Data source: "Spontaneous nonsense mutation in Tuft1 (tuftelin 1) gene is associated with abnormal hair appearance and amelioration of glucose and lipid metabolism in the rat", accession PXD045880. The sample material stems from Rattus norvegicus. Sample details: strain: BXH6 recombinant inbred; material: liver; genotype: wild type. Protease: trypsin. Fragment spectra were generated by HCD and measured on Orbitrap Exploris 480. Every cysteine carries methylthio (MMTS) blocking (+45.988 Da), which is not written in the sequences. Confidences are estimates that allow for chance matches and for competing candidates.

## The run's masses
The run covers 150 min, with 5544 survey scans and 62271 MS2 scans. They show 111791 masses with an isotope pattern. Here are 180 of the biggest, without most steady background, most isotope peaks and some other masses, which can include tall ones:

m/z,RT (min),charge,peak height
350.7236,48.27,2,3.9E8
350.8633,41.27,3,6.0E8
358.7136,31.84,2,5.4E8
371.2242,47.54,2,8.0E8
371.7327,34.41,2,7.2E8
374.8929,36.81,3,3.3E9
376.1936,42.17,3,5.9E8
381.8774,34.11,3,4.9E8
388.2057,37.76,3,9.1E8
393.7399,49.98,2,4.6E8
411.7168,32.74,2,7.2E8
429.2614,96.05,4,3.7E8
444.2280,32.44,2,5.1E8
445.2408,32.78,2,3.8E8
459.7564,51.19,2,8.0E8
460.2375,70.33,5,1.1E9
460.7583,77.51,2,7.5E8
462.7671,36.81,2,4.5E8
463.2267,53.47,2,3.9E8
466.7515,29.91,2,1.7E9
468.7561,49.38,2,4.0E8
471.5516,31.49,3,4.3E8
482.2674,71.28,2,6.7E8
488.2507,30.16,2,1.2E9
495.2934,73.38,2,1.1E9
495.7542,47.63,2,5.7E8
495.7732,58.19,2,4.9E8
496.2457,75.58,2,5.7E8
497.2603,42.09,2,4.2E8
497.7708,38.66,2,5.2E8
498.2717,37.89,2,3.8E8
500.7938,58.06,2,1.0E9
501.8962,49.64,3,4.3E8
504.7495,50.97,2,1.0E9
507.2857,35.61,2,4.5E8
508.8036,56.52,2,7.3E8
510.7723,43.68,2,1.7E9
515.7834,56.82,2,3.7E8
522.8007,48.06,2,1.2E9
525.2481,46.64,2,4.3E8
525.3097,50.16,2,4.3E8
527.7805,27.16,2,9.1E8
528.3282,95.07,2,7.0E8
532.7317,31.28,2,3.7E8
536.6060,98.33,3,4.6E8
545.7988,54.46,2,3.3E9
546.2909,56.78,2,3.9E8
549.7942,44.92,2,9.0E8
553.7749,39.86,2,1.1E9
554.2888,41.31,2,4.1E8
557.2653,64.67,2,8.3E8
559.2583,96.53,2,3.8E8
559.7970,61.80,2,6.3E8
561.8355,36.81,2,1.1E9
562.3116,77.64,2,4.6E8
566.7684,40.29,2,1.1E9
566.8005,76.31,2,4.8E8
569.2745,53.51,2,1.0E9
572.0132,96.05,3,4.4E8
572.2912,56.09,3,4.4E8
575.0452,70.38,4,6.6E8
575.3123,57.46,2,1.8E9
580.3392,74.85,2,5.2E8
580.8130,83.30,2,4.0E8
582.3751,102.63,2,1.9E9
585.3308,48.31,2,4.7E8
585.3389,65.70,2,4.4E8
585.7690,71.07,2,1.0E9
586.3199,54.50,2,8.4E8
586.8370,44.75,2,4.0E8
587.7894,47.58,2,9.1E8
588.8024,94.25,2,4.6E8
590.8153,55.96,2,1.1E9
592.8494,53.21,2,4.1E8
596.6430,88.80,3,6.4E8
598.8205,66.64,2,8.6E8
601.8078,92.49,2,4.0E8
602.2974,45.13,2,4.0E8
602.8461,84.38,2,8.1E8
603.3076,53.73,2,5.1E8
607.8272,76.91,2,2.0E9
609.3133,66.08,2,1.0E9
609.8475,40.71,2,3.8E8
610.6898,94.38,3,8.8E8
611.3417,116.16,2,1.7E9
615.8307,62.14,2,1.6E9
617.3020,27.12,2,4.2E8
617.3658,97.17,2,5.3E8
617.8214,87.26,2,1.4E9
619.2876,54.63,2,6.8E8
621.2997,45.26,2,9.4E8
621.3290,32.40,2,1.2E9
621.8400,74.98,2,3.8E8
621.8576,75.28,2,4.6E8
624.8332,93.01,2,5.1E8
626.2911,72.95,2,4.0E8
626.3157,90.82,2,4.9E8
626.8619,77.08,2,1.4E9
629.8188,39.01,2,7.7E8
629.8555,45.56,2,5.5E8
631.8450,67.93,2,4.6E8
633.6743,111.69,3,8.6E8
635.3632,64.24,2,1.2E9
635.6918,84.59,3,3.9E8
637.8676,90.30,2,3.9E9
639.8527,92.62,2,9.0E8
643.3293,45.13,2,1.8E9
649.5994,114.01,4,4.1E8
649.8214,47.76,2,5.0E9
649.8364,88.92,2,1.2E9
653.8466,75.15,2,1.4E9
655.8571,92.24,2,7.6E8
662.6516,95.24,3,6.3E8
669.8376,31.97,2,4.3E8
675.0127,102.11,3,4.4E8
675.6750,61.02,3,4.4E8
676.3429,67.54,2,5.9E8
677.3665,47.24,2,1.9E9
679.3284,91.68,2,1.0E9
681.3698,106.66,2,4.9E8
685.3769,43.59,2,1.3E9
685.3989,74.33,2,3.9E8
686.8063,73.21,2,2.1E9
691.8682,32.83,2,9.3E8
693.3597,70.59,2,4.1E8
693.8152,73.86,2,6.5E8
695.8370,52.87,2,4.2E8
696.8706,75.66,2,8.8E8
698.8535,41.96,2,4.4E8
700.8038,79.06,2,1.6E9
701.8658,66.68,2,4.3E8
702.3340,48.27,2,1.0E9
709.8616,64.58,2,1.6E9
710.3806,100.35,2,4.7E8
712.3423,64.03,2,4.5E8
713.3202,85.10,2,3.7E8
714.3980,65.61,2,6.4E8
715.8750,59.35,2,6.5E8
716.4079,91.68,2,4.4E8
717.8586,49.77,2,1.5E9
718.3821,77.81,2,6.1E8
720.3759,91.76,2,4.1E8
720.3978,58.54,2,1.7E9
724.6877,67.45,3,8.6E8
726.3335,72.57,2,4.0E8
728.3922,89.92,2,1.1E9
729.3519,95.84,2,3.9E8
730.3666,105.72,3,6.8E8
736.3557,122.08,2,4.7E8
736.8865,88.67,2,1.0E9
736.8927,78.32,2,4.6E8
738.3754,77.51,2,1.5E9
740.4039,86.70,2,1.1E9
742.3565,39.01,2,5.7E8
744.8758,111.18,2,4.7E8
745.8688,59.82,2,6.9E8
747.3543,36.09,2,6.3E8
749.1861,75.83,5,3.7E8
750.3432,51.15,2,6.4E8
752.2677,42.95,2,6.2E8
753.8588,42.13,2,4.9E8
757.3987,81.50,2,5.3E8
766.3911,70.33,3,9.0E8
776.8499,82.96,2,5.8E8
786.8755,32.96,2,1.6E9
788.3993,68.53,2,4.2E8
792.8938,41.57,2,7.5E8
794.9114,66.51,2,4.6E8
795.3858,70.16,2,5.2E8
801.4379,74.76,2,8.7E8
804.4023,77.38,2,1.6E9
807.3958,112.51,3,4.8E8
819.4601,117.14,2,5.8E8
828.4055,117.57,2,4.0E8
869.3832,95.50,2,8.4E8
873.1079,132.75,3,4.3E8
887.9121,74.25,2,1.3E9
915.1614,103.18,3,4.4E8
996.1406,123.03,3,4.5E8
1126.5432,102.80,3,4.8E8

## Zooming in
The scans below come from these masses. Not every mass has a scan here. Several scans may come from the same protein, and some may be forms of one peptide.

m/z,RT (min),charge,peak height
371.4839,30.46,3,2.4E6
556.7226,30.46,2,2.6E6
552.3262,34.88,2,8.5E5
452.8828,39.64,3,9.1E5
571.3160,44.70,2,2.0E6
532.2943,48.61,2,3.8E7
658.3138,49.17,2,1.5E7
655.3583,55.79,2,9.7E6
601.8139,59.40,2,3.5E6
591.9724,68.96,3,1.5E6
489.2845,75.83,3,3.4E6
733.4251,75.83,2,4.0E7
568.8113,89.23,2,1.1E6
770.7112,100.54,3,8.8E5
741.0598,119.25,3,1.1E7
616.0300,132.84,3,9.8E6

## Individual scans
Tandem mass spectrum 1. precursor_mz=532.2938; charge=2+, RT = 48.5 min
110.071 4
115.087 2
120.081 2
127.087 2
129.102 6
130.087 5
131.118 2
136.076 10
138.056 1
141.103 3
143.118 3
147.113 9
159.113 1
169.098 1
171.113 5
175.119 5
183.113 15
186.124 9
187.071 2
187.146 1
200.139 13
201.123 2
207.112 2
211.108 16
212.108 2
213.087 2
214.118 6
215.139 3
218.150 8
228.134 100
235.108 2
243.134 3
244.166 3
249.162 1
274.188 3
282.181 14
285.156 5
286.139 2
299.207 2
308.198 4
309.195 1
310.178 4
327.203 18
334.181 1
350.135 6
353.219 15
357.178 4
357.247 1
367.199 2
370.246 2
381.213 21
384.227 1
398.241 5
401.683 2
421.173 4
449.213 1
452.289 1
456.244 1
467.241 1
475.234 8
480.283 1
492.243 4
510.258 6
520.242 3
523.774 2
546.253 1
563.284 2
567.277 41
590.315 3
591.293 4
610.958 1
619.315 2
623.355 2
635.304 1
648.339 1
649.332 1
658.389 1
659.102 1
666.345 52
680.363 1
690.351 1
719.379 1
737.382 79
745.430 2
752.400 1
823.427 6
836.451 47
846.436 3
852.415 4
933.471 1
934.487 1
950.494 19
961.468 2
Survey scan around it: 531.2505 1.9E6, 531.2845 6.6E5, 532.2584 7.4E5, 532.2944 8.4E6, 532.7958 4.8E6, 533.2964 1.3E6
Labelled peaks: y1+ (147.113); y2+ (218.150); y3+ (381.213); y4+ (510.258); y5+ (567.277); y6+ (666.345); y7+ (737.382); y8+ (836.451); y9+ (950.494); b2+ (228.134); b3+ (327.203); b4+ (398.241); b8+ (846.436); y1-H2O+ (129.102); y1-NH3+ (130.087); y2-NH3+ (201.123); y4-H2O+ (492.243); y6-H2O+ (648.339); y7-H2O+ (719.379); y9-NH3+ (933.471); y9-NH3++ (467.241); b2-NH3+ (211.108); b3-H2O+ (309.195); b3-NH3+ (310.178); b5-NH3+ (480.283); a2+ (200.139); a3+ (299.207); a4+ (370.246); int. VA-CO (143.118); int. VA (171.113); int. NV-CO (186.124); int. GE (187.071); int. YA-CO (207.112); int. NV (214.118); int. YA (235.108); int. NVA (285.156); int. VGE (286.139); int. GEY (350.135); int. AVGE (357.178); int. NVAV (384.227); int. GEYA (421.173); imm(Y) (136.076)
Shortlist:
#1 LNVAVGEYAK: secure, 99%

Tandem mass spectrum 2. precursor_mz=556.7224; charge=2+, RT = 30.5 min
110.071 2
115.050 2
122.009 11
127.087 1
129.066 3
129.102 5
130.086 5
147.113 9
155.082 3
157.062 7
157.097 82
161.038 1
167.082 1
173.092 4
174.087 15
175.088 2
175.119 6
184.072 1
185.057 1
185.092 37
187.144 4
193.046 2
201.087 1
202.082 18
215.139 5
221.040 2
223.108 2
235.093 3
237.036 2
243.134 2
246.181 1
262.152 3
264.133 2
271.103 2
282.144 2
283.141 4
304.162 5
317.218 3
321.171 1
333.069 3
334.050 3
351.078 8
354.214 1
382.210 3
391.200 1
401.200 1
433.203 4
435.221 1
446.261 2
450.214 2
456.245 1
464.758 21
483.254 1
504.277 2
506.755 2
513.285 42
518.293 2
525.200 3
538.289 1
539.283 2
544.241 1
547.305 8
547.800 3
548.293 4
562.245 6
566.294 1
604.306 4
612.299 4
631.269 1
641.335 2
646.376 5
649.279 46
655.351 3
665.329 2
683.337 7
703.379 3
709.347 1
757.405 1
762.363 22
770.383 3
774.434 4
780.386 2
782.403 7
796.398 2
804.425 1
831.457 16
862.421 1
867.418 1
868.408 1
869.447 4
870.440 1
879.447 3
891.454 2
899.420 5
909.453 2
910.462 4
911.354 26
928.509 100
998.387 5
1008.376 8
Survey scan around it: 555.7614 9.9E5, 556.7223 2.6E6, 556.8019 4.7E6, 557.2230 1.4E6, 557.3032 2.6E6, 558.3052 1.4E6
Labelled peaks: y1+ (175.119); y2+ (304.162); y3+ (433.203); y4+ (562.245); y5+ (649.279); y6+ (762.363); y7+ (911.354); y8+ (998.387); b2+ (202.082); b3+ (351.078); y5-H2O+ (631.269); b2-H2O+ (184.072); b2-NH3+ (185.057); b3-H2O+ (333.069); b3-NH3+ (334.050); a2+ (174.087)
Shortlist:
#1 NSCISEEER: secure, 99%
Likely co-fragmented peptide: SPPGQVTEAVK (2+, m/z 556.80): y1+ (147.113); b2+ (185.092); y2+ (246.181); b3+ (282.144); y3+ (317.218); y4+ (446.261); y5+ (547.305); b6+ (566.294); y6+ (646.376); y7+ (774.434); y8+ (831.457); b9+ (867.418); y9+ (928.509)

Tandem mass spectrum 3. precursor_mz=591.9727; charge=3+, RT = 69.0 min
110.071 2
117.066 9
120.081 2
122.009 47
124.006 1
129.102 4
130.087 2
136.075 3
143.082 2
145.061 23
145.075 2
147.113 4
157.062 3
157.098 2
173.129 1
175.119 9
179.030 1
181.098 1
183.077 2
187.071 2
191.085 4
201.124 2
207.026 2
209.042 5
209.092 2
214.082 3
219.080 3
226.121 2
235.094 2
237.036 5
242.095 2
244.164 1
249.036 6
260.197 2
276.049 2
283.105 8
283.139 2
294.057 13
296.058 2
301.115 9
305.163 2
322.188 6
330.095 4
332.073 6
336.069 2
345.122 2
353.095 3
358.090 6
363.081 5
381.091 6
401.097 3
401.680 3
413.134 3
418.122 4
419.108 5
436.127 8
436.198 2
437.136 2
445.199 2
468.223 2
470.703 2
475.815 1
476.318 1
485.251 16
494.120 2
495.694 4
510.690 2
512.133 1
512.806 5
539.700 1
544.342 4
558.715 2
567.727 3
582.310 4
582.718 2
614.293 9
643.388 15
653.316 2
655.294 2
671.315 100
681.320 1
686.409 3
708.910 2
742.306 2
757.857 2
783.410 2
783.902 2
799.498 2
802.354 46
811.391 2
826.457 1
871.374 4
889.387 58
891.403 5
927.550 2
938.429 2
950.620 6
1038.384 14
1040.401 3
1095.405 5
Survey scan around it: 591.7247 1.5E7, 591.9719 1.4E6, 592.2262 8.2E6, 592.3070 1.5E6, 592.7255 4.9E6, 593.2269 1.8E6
Labelled peaks: y1+ (147.113); y2+ (260.197); y8+ (950.620); y8++ (475.815); y9++ (544.342); y11++ (643.388); y12++ (708.910); y13++ (783.410); b2+ (209.092); b3+ (358.090); b13++ (757.857); y1-H2O+ (129.102); y1-NH3+ (130.087); b2-H2O+ (191.085); a2+ (181.098); a3+ (330.095); imm(H) (110.071); y8++ isotope (476.318)
Shortlist:
#1 [Gln->pyro-Glu]-QPCMPTHPQRPLVLK: probable, 90%

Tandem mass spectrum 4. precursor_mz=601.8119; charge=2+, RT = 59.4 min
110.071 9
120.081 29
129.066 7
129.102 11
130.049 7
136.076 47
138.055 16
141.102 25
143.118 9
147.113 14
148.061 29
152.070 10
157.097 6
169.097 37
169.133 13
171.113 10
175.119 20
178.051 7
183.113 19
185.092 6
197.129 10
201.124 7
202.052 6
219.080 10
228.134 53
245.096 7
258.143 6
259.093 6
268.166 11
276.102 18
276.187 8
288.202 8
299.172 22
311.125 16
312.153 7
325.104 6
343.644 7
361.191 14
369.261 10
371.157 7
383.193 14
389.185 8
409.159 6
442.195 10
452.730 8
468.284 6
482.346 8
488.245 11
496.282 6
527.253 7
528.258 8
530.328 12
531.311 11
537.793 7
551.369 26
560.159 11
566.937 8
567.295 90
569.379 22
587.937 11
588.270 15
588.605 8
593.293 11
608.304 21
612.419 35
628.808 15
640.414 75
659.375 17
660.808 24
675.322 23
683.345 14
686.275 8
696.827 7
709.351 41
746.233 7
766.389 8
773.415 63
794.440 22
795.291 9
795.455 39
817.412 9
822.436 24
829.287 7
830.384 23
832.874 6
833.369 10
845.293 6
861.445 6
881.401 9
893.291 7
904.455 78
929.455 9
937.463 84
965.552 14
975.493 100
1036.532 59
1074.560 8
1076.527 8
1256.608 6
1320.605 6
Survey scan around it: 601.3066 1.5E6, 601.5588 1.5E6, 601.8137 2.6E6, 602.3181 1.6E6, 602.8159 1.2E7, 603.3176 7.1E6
Labelled peaks: y1+ (175.119); y2+ (288.202); y4+ (530.328); y5+ (659.375); y6+ (773.415); y7+ (904.455); y7++ (452.730); y8+ (975.493); y8++ (488.245); y9+ (1074.560); b2+ (129.066); b3+ (228.134); b4+ (299.172); precursor-NH3++ (593.293)
Shortlist:
#1 GAVAMNEELLR: secure, 99%

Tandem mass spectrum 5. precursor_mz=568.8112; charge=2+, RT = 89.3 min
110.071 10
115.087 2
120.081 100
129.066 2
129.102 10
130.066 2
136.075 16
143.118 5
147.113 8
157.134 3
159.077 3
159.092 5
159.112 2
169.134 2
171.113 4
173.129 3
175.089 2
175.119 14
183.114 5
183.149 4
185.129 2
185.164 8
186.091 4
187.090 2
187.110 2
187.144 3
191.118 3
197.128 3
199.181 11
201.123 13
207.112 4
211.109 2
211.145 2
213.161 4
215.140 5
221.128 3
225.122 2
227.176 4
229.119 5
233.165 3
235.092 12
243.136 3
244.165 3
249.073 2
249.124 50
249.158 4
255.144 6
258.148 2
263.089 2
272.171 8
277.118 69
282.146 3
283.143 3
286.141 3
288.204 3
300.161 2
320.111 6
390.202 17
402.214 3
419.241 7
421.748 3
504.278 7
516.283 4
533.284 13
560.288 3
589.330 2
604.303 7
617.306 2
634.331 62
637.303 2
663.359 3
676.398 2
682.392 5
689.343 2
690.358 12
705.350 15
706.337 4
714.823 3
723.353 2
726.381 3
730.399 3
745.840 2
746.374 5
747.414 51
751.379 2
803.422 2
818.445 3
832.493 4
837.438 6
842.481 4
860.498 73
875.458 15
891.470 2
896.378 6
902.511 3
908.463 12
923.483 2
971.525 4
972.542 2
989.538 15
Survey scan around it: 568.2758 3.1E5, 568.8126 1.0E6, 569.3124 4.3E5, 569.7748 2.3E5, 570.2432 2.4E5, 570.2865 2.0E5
Labelled peaks: y1+ (175.119); y2+ (272.171); y3+ (419.241); y4+ (533.284); y5+ (634.331); y6+ (747.414); y7+ (860.498); y8+ (989.538); b2+ (277.118); b3+ (390.202); y2-NH3+ (255.144); y3-NH3+ (402.214); y5-NH3+ (617.306); y7-H2O+ (842.481); y7-H2O++ (421.748); y8-H2O+ (971.525); a2+ (249.124); int. LT-CO (187.144); int. LT-H2O (197.128); int. LL-CO (199.181); int. LT (215.140); int. EL-H2O (225.122); int. LL (227.176); int. EL (243.136); imm(F) (120.081)
Shortlist:
#1 FELLTNFPR: secure, 99%

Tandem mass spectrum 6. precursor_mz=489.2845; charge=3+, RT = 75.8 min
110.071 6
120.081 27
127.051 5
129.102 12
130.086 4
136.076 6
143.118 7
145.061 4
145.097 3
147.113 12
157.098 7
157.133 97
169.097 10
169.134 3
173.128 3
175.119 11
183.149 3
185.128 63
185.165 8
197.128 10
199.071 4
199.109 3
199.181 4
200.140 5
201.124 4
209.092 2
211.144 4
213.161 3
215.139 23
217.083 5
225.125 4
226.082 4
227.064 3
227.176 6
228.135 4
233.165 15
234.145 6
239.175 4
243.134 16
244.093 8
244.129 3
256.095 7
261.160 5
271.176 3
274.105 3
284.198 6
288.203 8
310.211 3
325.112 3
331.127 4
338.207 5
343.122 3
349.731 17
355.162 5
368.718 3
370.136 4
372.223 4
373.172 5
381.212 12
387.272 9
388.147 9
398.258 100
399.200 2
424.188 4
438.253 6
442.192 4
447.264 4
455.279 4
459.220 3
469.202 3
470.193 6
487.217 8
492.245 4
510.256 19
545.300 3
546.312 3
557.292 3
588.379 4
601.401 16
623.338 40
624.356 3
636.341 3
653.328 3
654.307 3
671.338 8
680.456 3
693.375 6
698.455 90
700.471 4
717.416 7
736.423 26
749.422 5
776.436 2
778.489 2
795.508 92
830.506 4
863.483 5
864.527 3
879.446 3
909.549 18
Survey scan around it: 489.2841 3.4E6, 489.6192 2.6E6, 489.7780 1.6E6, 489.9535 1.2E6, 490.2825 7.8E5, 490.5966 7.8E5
Labelled peaks: y1+ (175.119); y2+ (288.203); y3+ (387.272); y5+ (601.401); y6+ (698.455); y6++ (349.731); y7+ (795.508); y7++ (398.258); y8+ (909.549); y8++ (455.279); b2+ (185.128); b3+ (284.198); b6+ (557.292); b7+ (671.338); y2-NH3+ (271.176); y7-NH3+ (778.489); b7-H2O+ (653.328); b7-NH3+ (654.307); a2+ (157.133); int. GS-H2O (127.051); int. VG-CO (129.102); int. GS (145.061); int. VG (157.098); int. TV-CO (173.128); int. PL-CO (183.149); int. LV-CO (185.165); int. LT-H2O (197.128); int. SE-H2O (199.071); int. TV (201.124); int. PL (211.144); int. LV (213.161); int. LT (215.139); int. SE (217.083); int. EN-H2O (226.082); int. EN (244.093); int. VGS (244.129); int. GSE-H2O (256.095); int. GSE (274.105); int. SEN (331.127); int. VGSE (373.172); int. GSEN (388.147)
Shortlist:
#1 ALVGSENPPLTVIR: secure, 99%

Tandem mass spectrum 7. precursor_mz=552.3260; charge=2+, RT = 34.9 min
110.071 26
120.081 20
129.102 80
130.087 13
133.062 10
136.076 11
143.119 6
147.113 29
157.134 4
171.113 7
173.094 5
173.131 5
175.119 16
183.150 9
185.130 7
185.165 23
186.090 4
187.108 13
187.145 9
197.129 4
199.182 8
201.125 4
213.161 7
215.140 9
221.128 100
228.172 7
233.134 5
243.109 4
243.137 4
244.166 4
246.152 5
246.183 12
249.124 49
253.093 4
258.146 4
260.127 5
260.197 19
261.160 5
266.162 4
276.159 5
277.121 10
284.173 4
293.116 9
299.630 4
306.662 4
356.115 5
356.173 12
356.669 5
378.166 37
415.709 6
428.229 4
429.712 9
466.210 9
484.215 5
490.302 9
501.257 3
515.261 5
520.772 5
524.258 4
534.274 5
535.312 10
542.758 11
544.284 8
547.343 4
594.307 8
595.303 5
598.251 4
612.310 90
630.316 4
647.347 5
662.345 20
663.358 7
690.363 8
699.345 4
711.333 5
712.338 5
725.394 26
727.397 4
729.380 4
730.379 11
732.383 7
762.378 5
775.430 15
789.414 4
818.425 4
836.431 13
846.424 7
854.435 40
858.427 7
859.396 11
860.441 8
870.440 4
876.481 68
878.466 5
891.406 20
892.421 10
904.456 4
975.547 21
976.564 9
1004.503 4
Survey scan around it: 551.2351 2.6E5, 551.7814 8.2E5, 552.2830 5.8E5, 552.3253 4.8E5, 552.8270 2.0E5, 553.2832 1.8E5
Labelled peaks: y1+ (175.119); y4+ (490.302); y6+ (662.345); y7+ (775.430); y8+ (876.481); y9+ (975.547); b2+ (228.172)
Shortlist:
#1 KVTLGDTLTR: probable, 90%

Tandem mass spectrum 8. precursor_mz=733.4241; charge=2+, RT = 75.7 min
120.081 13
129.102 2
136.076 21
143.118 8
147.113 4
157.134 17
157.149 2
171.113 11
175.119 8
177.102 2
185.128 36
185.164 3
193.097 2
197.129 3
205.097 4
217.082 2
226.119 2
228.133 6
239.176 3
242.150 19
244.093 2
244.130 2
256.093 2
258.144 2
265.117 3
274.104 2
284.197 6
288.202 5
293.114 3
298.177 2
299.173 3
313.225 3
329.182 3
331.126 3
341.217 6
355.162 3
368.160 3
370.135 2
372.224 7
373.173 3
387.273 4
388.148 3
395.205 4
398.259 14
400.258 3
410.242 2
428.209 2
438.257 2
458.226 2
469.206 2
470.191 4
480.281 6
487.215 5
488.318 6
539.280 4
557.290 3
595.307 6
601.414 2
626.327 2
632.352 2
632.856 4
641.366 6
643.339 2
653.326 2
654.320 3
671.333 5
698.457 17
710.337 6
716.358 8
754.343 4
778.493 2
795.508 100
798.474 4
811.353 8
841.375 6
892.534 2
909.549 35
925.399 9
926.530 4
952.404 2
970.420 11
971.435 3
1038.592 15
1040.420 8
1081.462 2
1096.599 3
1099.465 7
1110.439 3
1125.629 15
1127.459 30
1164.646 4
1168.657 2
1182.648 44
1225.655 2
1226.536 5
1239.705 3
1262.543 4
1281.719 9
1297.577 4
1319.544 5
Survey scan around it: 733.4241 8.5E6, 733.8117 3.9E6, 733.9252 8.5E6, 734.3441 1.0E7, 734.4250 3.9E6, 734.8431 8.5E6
The same neutral mass as scan 6, in a different charge state and at about the same time. Recurring here: scan 6's b7+, y1+, y2+, y3+, y6+, y7+, y7++ and y8+.
Labelled peaks: y1+ (175.119); y2+ (288.202); y3+ (387.273); y4+ (488.318); y6+ (698.457); y7+ (795.508); y7++ (398.259); y8+ (909.549); y9+ (1038.592); y10+ (1125.629); y11+ (1182.648); y12+ (1281.719); y12++ (641.366); b2+ (185.128); b3+ (284.197); b4+ (341.217); b6+ (557.290); b7+ (671.333); y7-NH3+ (778.493); y8-NH3+ (892.534); y11-H2O+ (1164.646); y12-H2O++ (632.352); y12-NH3++ (632.856); b5-H2O+ (410.242); b6-H2O+ (539.280); b7-H2O+ (653.326); a2+ (157.134); a4+ (313.225); a7+ (643.339); int. SE (217.082); int. VGS-H2O (226.119); int. EN (244.093); int. VGS (244.130); int. GSE-H2O (256.093); int. GSE (274.104); int. SEN (331.126); int. VGSE (373.173); int. GSEN (388.148)
Shortlist:
#1 ALVGSENPPLTVIR: secure, 99%
Likely co-fragmented peptide: GLAVSDNGPCLGYR (2+, m/z 734.34): b2+ (171.113); b3+ (242.150); y3+ (395.205); y7+ (811.353); y8+ (925.399); y10+ (1127.459); y11+ (1226.536)

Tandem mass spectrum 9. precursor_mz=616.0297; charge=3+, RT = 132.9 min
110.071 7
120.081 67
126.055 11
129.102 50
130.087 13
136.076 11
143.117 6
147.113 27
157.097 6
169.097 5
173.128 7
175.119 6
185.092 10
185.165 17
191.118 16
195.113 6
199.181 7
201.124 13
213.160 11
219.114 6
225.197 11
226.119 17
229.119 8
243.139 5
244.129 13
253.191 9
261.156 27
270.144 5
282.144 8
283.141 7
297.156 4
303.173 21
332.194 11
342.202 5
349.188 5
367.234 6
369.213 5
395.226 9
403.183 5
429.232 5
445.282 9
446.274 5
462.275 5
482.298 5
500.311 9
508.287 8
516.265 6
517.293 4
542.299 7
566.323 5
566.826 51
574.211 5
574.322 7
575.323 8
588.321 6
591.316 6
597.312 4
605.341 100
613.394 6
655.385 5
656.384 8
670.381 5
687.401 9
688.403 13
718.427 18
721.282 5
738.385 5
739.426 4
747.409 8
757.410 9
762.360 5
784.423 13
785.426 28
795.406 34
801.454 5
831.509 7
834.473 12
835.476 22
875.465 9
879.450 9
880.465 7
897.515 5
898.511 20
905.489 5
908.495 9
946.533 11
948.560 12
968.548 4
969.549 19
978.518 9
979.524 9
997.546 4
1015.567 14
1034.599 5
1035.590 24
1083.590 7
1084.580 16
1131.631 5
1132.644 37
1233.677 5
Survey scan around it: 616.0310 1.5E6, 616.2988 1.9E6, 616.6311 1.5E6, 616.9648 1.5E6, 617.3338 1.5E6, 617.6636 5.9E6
Labelled peaks: y1+ (175.119); y4+ (508.287); y5+ (605.341); y5++ (303.173); y6+ (718.427); y7+ (831.509); y8+ (946.533); y11+ (1233.677); b2+ (213.160); b5+ (500.311); b6+ (613.394); b10+ (1015.567); y5-NH3+ (588.321); b4-H2O+ (369.213); b5-H2O+ (482.298); b10-H2O+ (997.546); a2+ (185.165); int. LDL (342.202); int. SSLD (403.183); int. SLDL (429.232); imm(Y) (136.076)
Shortlist:
#1 VLSSIISSLDLLPYGLR: secure, 99%

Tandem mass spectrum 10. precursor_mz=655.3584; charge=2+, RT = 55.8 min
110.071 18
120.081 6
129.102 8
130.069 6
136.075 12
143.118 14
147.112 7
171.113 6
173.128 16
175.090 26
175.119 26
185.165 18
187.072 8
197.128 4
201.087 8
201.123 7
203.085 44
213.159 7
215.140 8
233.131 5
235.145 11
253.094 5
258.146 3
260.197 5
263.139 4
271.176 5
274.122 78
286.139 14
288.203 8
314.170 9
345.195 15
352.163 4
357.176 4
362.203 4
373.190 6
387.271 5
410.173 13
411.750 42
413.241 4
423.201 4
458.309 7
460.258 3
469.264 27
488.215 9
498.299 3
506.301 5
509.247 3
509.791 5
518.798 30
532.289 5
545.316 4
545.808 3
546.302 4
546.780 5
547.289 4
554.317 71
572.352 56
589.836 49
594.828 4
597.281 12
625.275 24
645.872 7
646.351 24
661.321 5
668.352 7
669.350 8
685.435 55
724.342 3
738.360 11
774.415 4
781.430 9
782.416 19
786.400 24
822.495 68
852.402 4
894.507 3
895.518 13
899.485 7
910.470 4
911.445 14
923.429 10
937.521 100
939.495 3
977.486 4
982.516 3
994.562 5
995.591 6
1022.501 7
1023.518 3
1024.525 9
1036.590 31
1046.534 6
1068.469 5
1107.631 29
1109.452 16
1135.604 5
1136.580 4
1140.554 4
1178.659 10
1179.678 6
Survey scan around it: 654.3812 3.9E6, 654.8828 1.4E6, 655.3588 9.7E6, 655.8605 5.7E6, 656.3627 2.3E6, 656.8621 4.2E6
Labelled peaks: y1+ (175.119); y2+ (288.203); y3+ (387.271); y4+ (458.309); y5+ (572.352); y6+ (685.435); y7+ (822.495); y7++ (411.750); y8+ (937.521); y8++ (469.264); y9+ (1036.590); y9++ (518.798); y10+ (1107.631); y10++ (554.317); y11+ (1178.659); y11++ (589.836); b2+ (203.085); b3+ (274.122); b4+ (373.190); b5+ (488.215); b6+ (625.275); b7+ (738.360); b8+ (852.402); b10+ (1022.501); y2-NH3+ (271.176); y8-H2O++ (460.258); y9-H2O++ (509.791); y10-H2O++ (545.316); y10-NH3++ (545.808); a2+ (175.090); a4+ (345.195); a6+ (597.281); precursor-H2O++ (646.351); int. AV-CO (143.118); int. AV (171.113); int. VL-CO (185.165); int. VL (213.159); int. DH (253.094); int. AVD (286.139); int. VDH (352.163); int. AAVD (357.176); int. AVDH (423.201); imm(H) (110.071)
Shortlist:
#1 MAAVDHINAVLR: secure, 99%
Likely co-fragmented peptide: EALVIIHENIR (2+, m/z 653.88): b2+ (201.087); b3+ (314.170); b4+ (413.241); y5+ (668.352); y6+ (781.430)

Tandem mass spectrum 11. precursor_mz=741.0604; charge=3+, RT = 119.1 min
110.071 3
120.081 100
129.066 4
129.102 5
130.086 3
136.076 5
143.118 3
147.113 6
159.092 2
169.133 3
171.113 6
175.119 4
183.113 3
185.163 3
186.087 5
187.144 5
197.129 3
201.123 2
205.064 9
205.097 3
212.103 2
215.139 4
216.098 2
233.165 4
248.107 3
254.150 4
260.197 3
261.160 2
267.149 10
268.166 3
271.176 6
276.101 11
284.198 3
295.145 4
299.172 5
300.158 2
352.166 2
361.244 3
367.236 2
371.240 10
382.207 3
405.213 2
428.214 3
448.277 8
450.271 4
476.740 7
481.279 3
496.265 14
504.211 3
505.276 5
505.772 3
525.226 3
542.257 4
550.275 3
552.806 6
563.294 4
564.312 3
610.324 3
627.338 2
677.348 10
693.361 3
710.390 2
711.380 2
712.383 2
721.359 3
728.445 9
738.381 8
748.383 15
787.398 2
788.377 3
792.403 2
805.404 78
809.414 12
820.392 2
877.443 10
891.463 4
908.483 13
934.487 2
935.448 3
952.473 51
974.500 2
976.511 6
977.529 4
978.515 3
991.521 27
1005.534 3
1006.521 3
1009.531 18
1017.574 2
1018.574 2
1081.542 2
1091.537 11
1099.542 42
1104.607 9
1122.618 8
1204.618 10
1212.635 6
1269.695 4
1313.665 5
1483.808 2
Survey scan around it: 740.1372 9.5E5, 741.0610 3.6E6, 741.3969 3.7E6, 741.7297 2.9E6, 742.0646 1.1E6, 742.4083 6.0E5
Labelled peaks: y1+ (147.113); y2+ (260.197); y3+ (361.244); y4+ (448.277); y6+ (677.348); y7+ (748.383); y8+ (805.404); y9+ (952.473); y9++ (476.740); y10+ (1099.542); y10++ (550.275); y11+ (1212.635); y12+ (1313.665); b2+ (129.066); b3+ (186.087); b4+ (299.172); b5+ (428.214); b6+ (542.257); b8+ (738.381); b9+ (809.414); b10+ (908.483); b11+ (1009.531); b12+ (1122.618); b13+ (1269.695); y1-H2O+ (129.102); y1-NH3+ (130.086); y8-H2O+ (787.398); y8-NH3+ (788.377); y9-NH3+ (935.448); b6-NH3+ (525.226); b8-NH3+ (721.359); b10-NH3+ (891.463); b11-H2O+ (991.521); b12-H2O+ (1104.607); a4+ (271.176); int. GL-CO (143.118); int. PV-CO (169.133); int. GL (171.113); int. VT-H2O (183.113); int. TI-CO (187.144); int. PV (197.129); int. VT (201.123); int. FG (205.097); int. NP (212.103); int. TI (215.139); int. IF-CO (233.165); int. IF (261.160); int. FF-CO (267.149); int. PVA (268.166); int. FF (295.145); int. GLE (300.158); int. FFG (352.166); int. PVAV (367.236); int. NPVA (382.207); imm(F) (120.081)
Shortlist:
#1 GAGLENPVAVTIFFGANDSTLK: secure, 99%

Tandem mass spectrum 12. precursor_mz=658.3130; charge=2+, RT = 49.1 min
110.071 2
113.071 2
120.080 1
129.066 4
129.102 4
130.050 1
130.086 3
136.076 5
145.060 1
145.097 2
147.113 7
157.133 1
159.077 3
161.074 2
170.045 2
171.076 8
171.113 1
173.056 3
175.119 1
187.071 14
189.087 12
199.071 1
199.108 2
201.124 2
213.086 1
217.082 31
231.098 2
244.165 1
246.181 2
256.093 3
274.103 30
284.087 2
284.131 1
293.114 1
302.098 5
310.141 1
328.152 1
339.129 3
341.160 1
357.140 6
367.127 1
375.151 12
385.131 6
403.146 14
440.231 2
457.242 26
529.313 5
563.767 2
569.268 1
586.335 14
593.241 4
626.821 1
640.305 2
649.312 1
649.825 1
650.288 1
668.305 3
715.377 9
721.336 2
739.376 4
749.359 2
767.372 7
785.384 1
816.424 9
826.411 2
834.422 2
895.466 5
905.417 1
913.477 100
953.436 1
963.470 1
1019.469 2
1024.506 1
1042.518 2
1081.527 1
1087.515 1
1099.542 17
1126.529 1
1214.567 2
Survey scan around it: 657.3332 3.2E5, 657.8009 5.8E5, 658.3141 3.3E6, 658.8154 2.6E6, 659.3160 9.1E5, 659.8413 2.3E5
Labelled peaks: y1+ (147.113); y2+ (246.181); y4+ (529.313); y5+ (586.335); y6+ (715.377); y7+ (816.424); y8+ (913.477); y8++ (457.242); y9+ (1042.518); y10+ (1099.542); y11+ (1214.567); b2+ (217.082); b3+ (274.103); b4+ (403.146); y1-H2O+ (129.102); y1-NH3+ (130.086); y8-H2O+ (895.466); y9-H2O+ (1024.506); y10-H2O+ (1081.527); b2-H2O+ (199.071); b3-H2O+ (256.093); b4-H2O+ (385.131); a2+ (189.087); a4+ (375.151); precursor-H2O++ (649.312); int. DG-CO (145.060); int. GE-CO (159.077); int. PT-CO (171.113); int. DG (173.056); int. GE (187.071); int. PT (199.108); int. TE-H2O (213.086); int. TE (231.098); int. DGE-H2O (284.087); int. DGE (302.098); int. EPT-H2O (310.141); int. EPT (328.152); int. GPW (341.160); int. GPWV (440.231); int. PTEGPW (668.305)
Shortlist:
#1 TDGEPTEGPWVK: secure, 99%

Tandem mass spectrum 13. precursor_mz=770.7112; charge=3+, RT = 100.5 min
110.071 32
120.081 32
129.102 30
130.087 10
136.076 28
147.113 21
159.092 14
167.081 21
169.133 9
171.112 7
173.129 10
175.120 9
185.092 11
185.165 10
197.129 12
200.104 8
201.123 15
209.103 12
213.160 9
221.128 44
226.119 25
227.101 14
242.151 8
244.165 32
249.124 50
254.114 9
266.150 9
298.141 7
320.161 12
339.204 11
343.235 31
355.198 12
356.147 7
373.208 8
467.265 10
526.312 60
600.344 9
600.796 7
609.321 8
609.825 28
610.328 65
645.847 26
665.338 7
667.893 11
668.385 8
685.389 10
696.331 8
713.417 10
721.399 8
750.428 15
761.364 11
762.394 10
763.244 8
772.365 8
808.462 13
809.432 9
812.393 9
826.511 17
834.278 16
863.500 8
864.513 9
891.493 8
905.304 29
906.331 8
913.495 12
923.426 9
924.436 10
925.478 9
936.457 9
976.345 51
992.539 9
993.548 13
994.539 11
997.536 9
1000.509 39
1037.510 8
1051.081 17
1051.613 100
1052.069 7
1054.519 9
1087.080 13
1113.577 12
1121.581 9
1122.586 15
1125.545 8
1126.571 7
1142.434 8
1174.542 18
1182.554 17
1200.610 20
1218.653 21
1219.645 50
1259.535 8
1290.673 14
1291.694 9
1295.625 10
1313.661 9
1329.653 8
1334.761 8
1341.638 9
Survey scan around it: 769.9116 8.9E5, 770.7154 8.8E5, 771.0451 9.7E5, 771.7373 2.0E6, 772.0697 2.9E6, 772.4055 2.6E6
Labelled peaks: y1+ (147.113); y2+ (244.165); y3+ (373.208); y6+ (713.417); y7+ (826.511); y9+ (1051.613); y9++ (526.312); y12+ (1334.761); y12++ (667.893); b7+ (763.244); b8+ (834.278); b9+ (905.304); b10+ (976.345); y1-H2O+ (129.102); y1-NH3+ (130.087); y3-H2O+ (355.198); b12-H2O+ (1142.434); a2+ (185.092); int. PQL (339.204)
Shortlist:
#1 DPSCGQEAAAPSVPQLQVLEPK: probable, 90%

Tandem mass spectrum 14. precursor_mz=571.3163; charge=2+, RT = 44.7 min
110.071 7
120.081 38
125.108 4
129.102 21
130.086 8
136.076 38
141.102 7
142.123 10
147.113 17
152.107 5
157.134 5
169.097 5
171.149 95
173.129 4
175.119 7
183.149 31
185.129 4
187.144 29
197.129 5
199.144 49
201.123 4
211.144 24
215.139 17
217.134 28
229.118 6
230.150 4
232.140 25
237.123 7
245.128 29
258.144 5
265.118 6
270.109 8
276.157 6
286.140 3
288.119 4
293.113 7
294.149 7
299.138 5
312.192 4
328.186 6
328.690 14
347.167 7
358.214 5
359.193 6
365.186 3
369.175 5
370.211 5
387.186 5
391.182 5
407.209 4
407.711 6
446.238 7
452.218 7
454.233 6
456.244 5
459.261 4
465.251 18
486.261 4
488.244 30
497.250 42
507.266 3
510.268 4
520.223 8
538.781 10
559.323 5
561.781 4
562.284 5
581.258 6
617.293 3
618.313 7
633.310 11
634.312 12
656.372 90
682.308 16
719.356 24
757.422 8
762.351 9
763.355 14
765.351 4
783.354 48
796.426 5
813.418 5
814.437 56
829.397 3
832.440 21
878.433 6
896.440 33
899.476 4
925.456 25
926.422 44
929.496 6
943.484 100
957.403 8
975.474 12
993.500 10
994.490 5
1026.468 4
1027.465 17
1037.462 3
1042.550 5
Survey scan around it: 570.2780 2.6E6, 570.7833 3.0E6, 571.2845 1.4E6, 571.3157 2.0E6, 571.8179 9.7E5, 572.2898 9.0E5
Labelled peaks: y1+ (175.119); y2+ (232.140); y3+ (347.167); y4+ (446.238); y5+ (559.323); y6+ (656.372); y6++ (328.690); y7+ (757.422); y8+ (814.437); y9+ (943.484); y10+ (1042.550); b2+ (199.144); b3+ (328.186); b5+ (486.261); y7-H2O++ (370.211); y8-H2O+ (796.426); a2+ (171.149); int. EGT-H2O (270.109); int. VEG (286.140); int. EGT (288.119); int. TPL (312.192); int. VEGT (387.186)
Shortlist:
#1 VVEGTPLVDGR: secure, 99%
Likely co-fragmented peptide: LTYEIEDEK (2+, m/z 570.28): y1+ (147.113); b2+ (215.139); y2+ (276.157); y3+ (391.182); y4+ (520.223); y5+ (633.310); y6+ (762.351); y8+ (1026.468)

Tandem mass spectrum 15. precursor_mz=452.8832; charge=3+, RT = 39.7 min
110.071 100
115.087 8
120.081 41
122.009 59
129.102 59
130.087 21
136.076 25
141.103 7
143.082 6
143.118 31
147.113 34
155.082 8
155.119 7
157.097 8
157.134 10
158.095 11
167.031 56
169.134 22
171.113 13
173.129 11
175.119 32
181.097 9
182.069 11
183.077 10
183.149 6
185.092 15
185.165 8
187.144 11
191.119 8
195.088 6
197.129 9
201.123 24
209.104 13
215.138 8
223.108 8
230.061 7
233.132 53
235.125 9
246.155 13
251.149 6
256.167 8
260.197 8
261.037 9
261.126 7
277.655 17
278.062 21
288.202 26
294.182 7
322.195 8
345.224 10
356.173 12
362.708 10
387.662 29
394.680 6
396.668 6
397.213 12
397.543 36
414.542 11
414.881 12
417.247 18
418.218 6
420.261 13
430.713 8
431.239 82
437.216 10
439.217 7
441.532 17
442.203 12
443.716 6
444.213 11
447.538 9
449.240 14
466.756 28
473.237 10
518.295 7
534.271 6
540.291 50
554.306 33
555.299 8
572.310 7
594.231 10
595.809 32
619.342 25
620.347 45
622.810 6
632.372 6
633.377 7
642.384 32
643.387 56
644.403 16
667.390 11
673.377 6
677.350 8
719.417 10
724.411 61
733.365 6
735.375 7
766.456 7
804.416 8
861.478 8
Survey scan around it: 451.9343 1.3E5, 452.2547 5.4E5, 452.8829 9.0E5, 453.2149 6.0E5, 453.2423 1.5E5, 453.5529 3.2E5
Labelled peaks: y1+ (175.119); y2+ (288.202); y3+ (417.247); y4+ (554.306); y4++ (277.655); y5+ (667.390); y6+ (724.411); y6++ (362.708); y7+ (861.478); y7++ (431.239); y8++ (466.756); y9++ (540.291); b2+ (278.062); y1-NH3+ (158.095); y10-NH3++ (595.809); b2-NH3+ (261.037); a1+ (122.009); int. FAH (356.173); int. GIHE (437.216); imm(H) (110.071); imm(F) (120.081)
Shortlist:
#1 CQFAHGIHELR: secure, 99%

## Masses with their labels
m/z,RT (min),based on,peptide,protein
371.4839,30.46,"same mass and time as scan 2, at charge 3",NSCISEEER,Iqgap2
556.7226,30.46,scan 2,NSCISEEER,Iqgap2
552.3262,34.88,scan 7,KVTLGDTLTR,Acin1
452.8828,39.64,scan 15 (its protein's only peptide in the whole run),CQFAHGIHELR,Zfp36l1 (rests on one peptide)
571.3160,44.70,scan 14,VVEGTPLVDGR,Lbr
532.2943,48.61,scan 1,LNVAVGEYAK,Iah1
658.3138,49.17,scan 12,TDGEPTEGPWVK,Iqgap2
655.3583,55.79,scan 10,MAAVDHINAVLR,Iqgap2
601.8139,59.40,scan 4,GAVAMNEELLR,Dsg2
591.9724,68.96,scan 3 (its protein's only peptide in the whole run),[Gln->pyro-Glu]-QPCMPTHPQRPLVLK,Stat1 (rests on one peptide)
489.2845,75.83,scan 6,ALVGSENPPLTVIR,Iqgap2
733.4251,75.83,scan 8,ALVGSENPPLTVIR,Iqgap2
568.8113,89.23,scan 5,FELLTNFPR,Ubxn7
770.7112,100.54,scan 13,DPSCGQEAAAPSVPQLQVLEPK,Acin1
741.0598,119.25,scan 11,GAGLENPVAVTIFFGANDSTLK,Iah1
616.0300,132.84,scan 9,VLSSIISSLDLLPYGLR,Iqgap2

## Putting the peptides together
- Scans 1 and 11: 2 peptides of Isoamyl acetate-hydrolyzing esterase 1 homolog (Iah1, Q711G3). These scans cover residues 73-94 and 155-164 of its 249 residues.
- Scans 2, 6, 8, 9, 10 and 12: 5 peptides of IQ motif containing GTPase activating protein 2 (Iqgap2, A0A8I6AM38). These scans cover residues 274-282, 304-315, 591-602, 772-785 and 1058-1074 of its 1575 residues.
- Scans 7 and 13: 2 peptides of Apoptotic chromatin condensation inducer in the nucleus (Acin1, E9PST5). These scans cover residues 674-695 and 970-979 of its 1339 residues.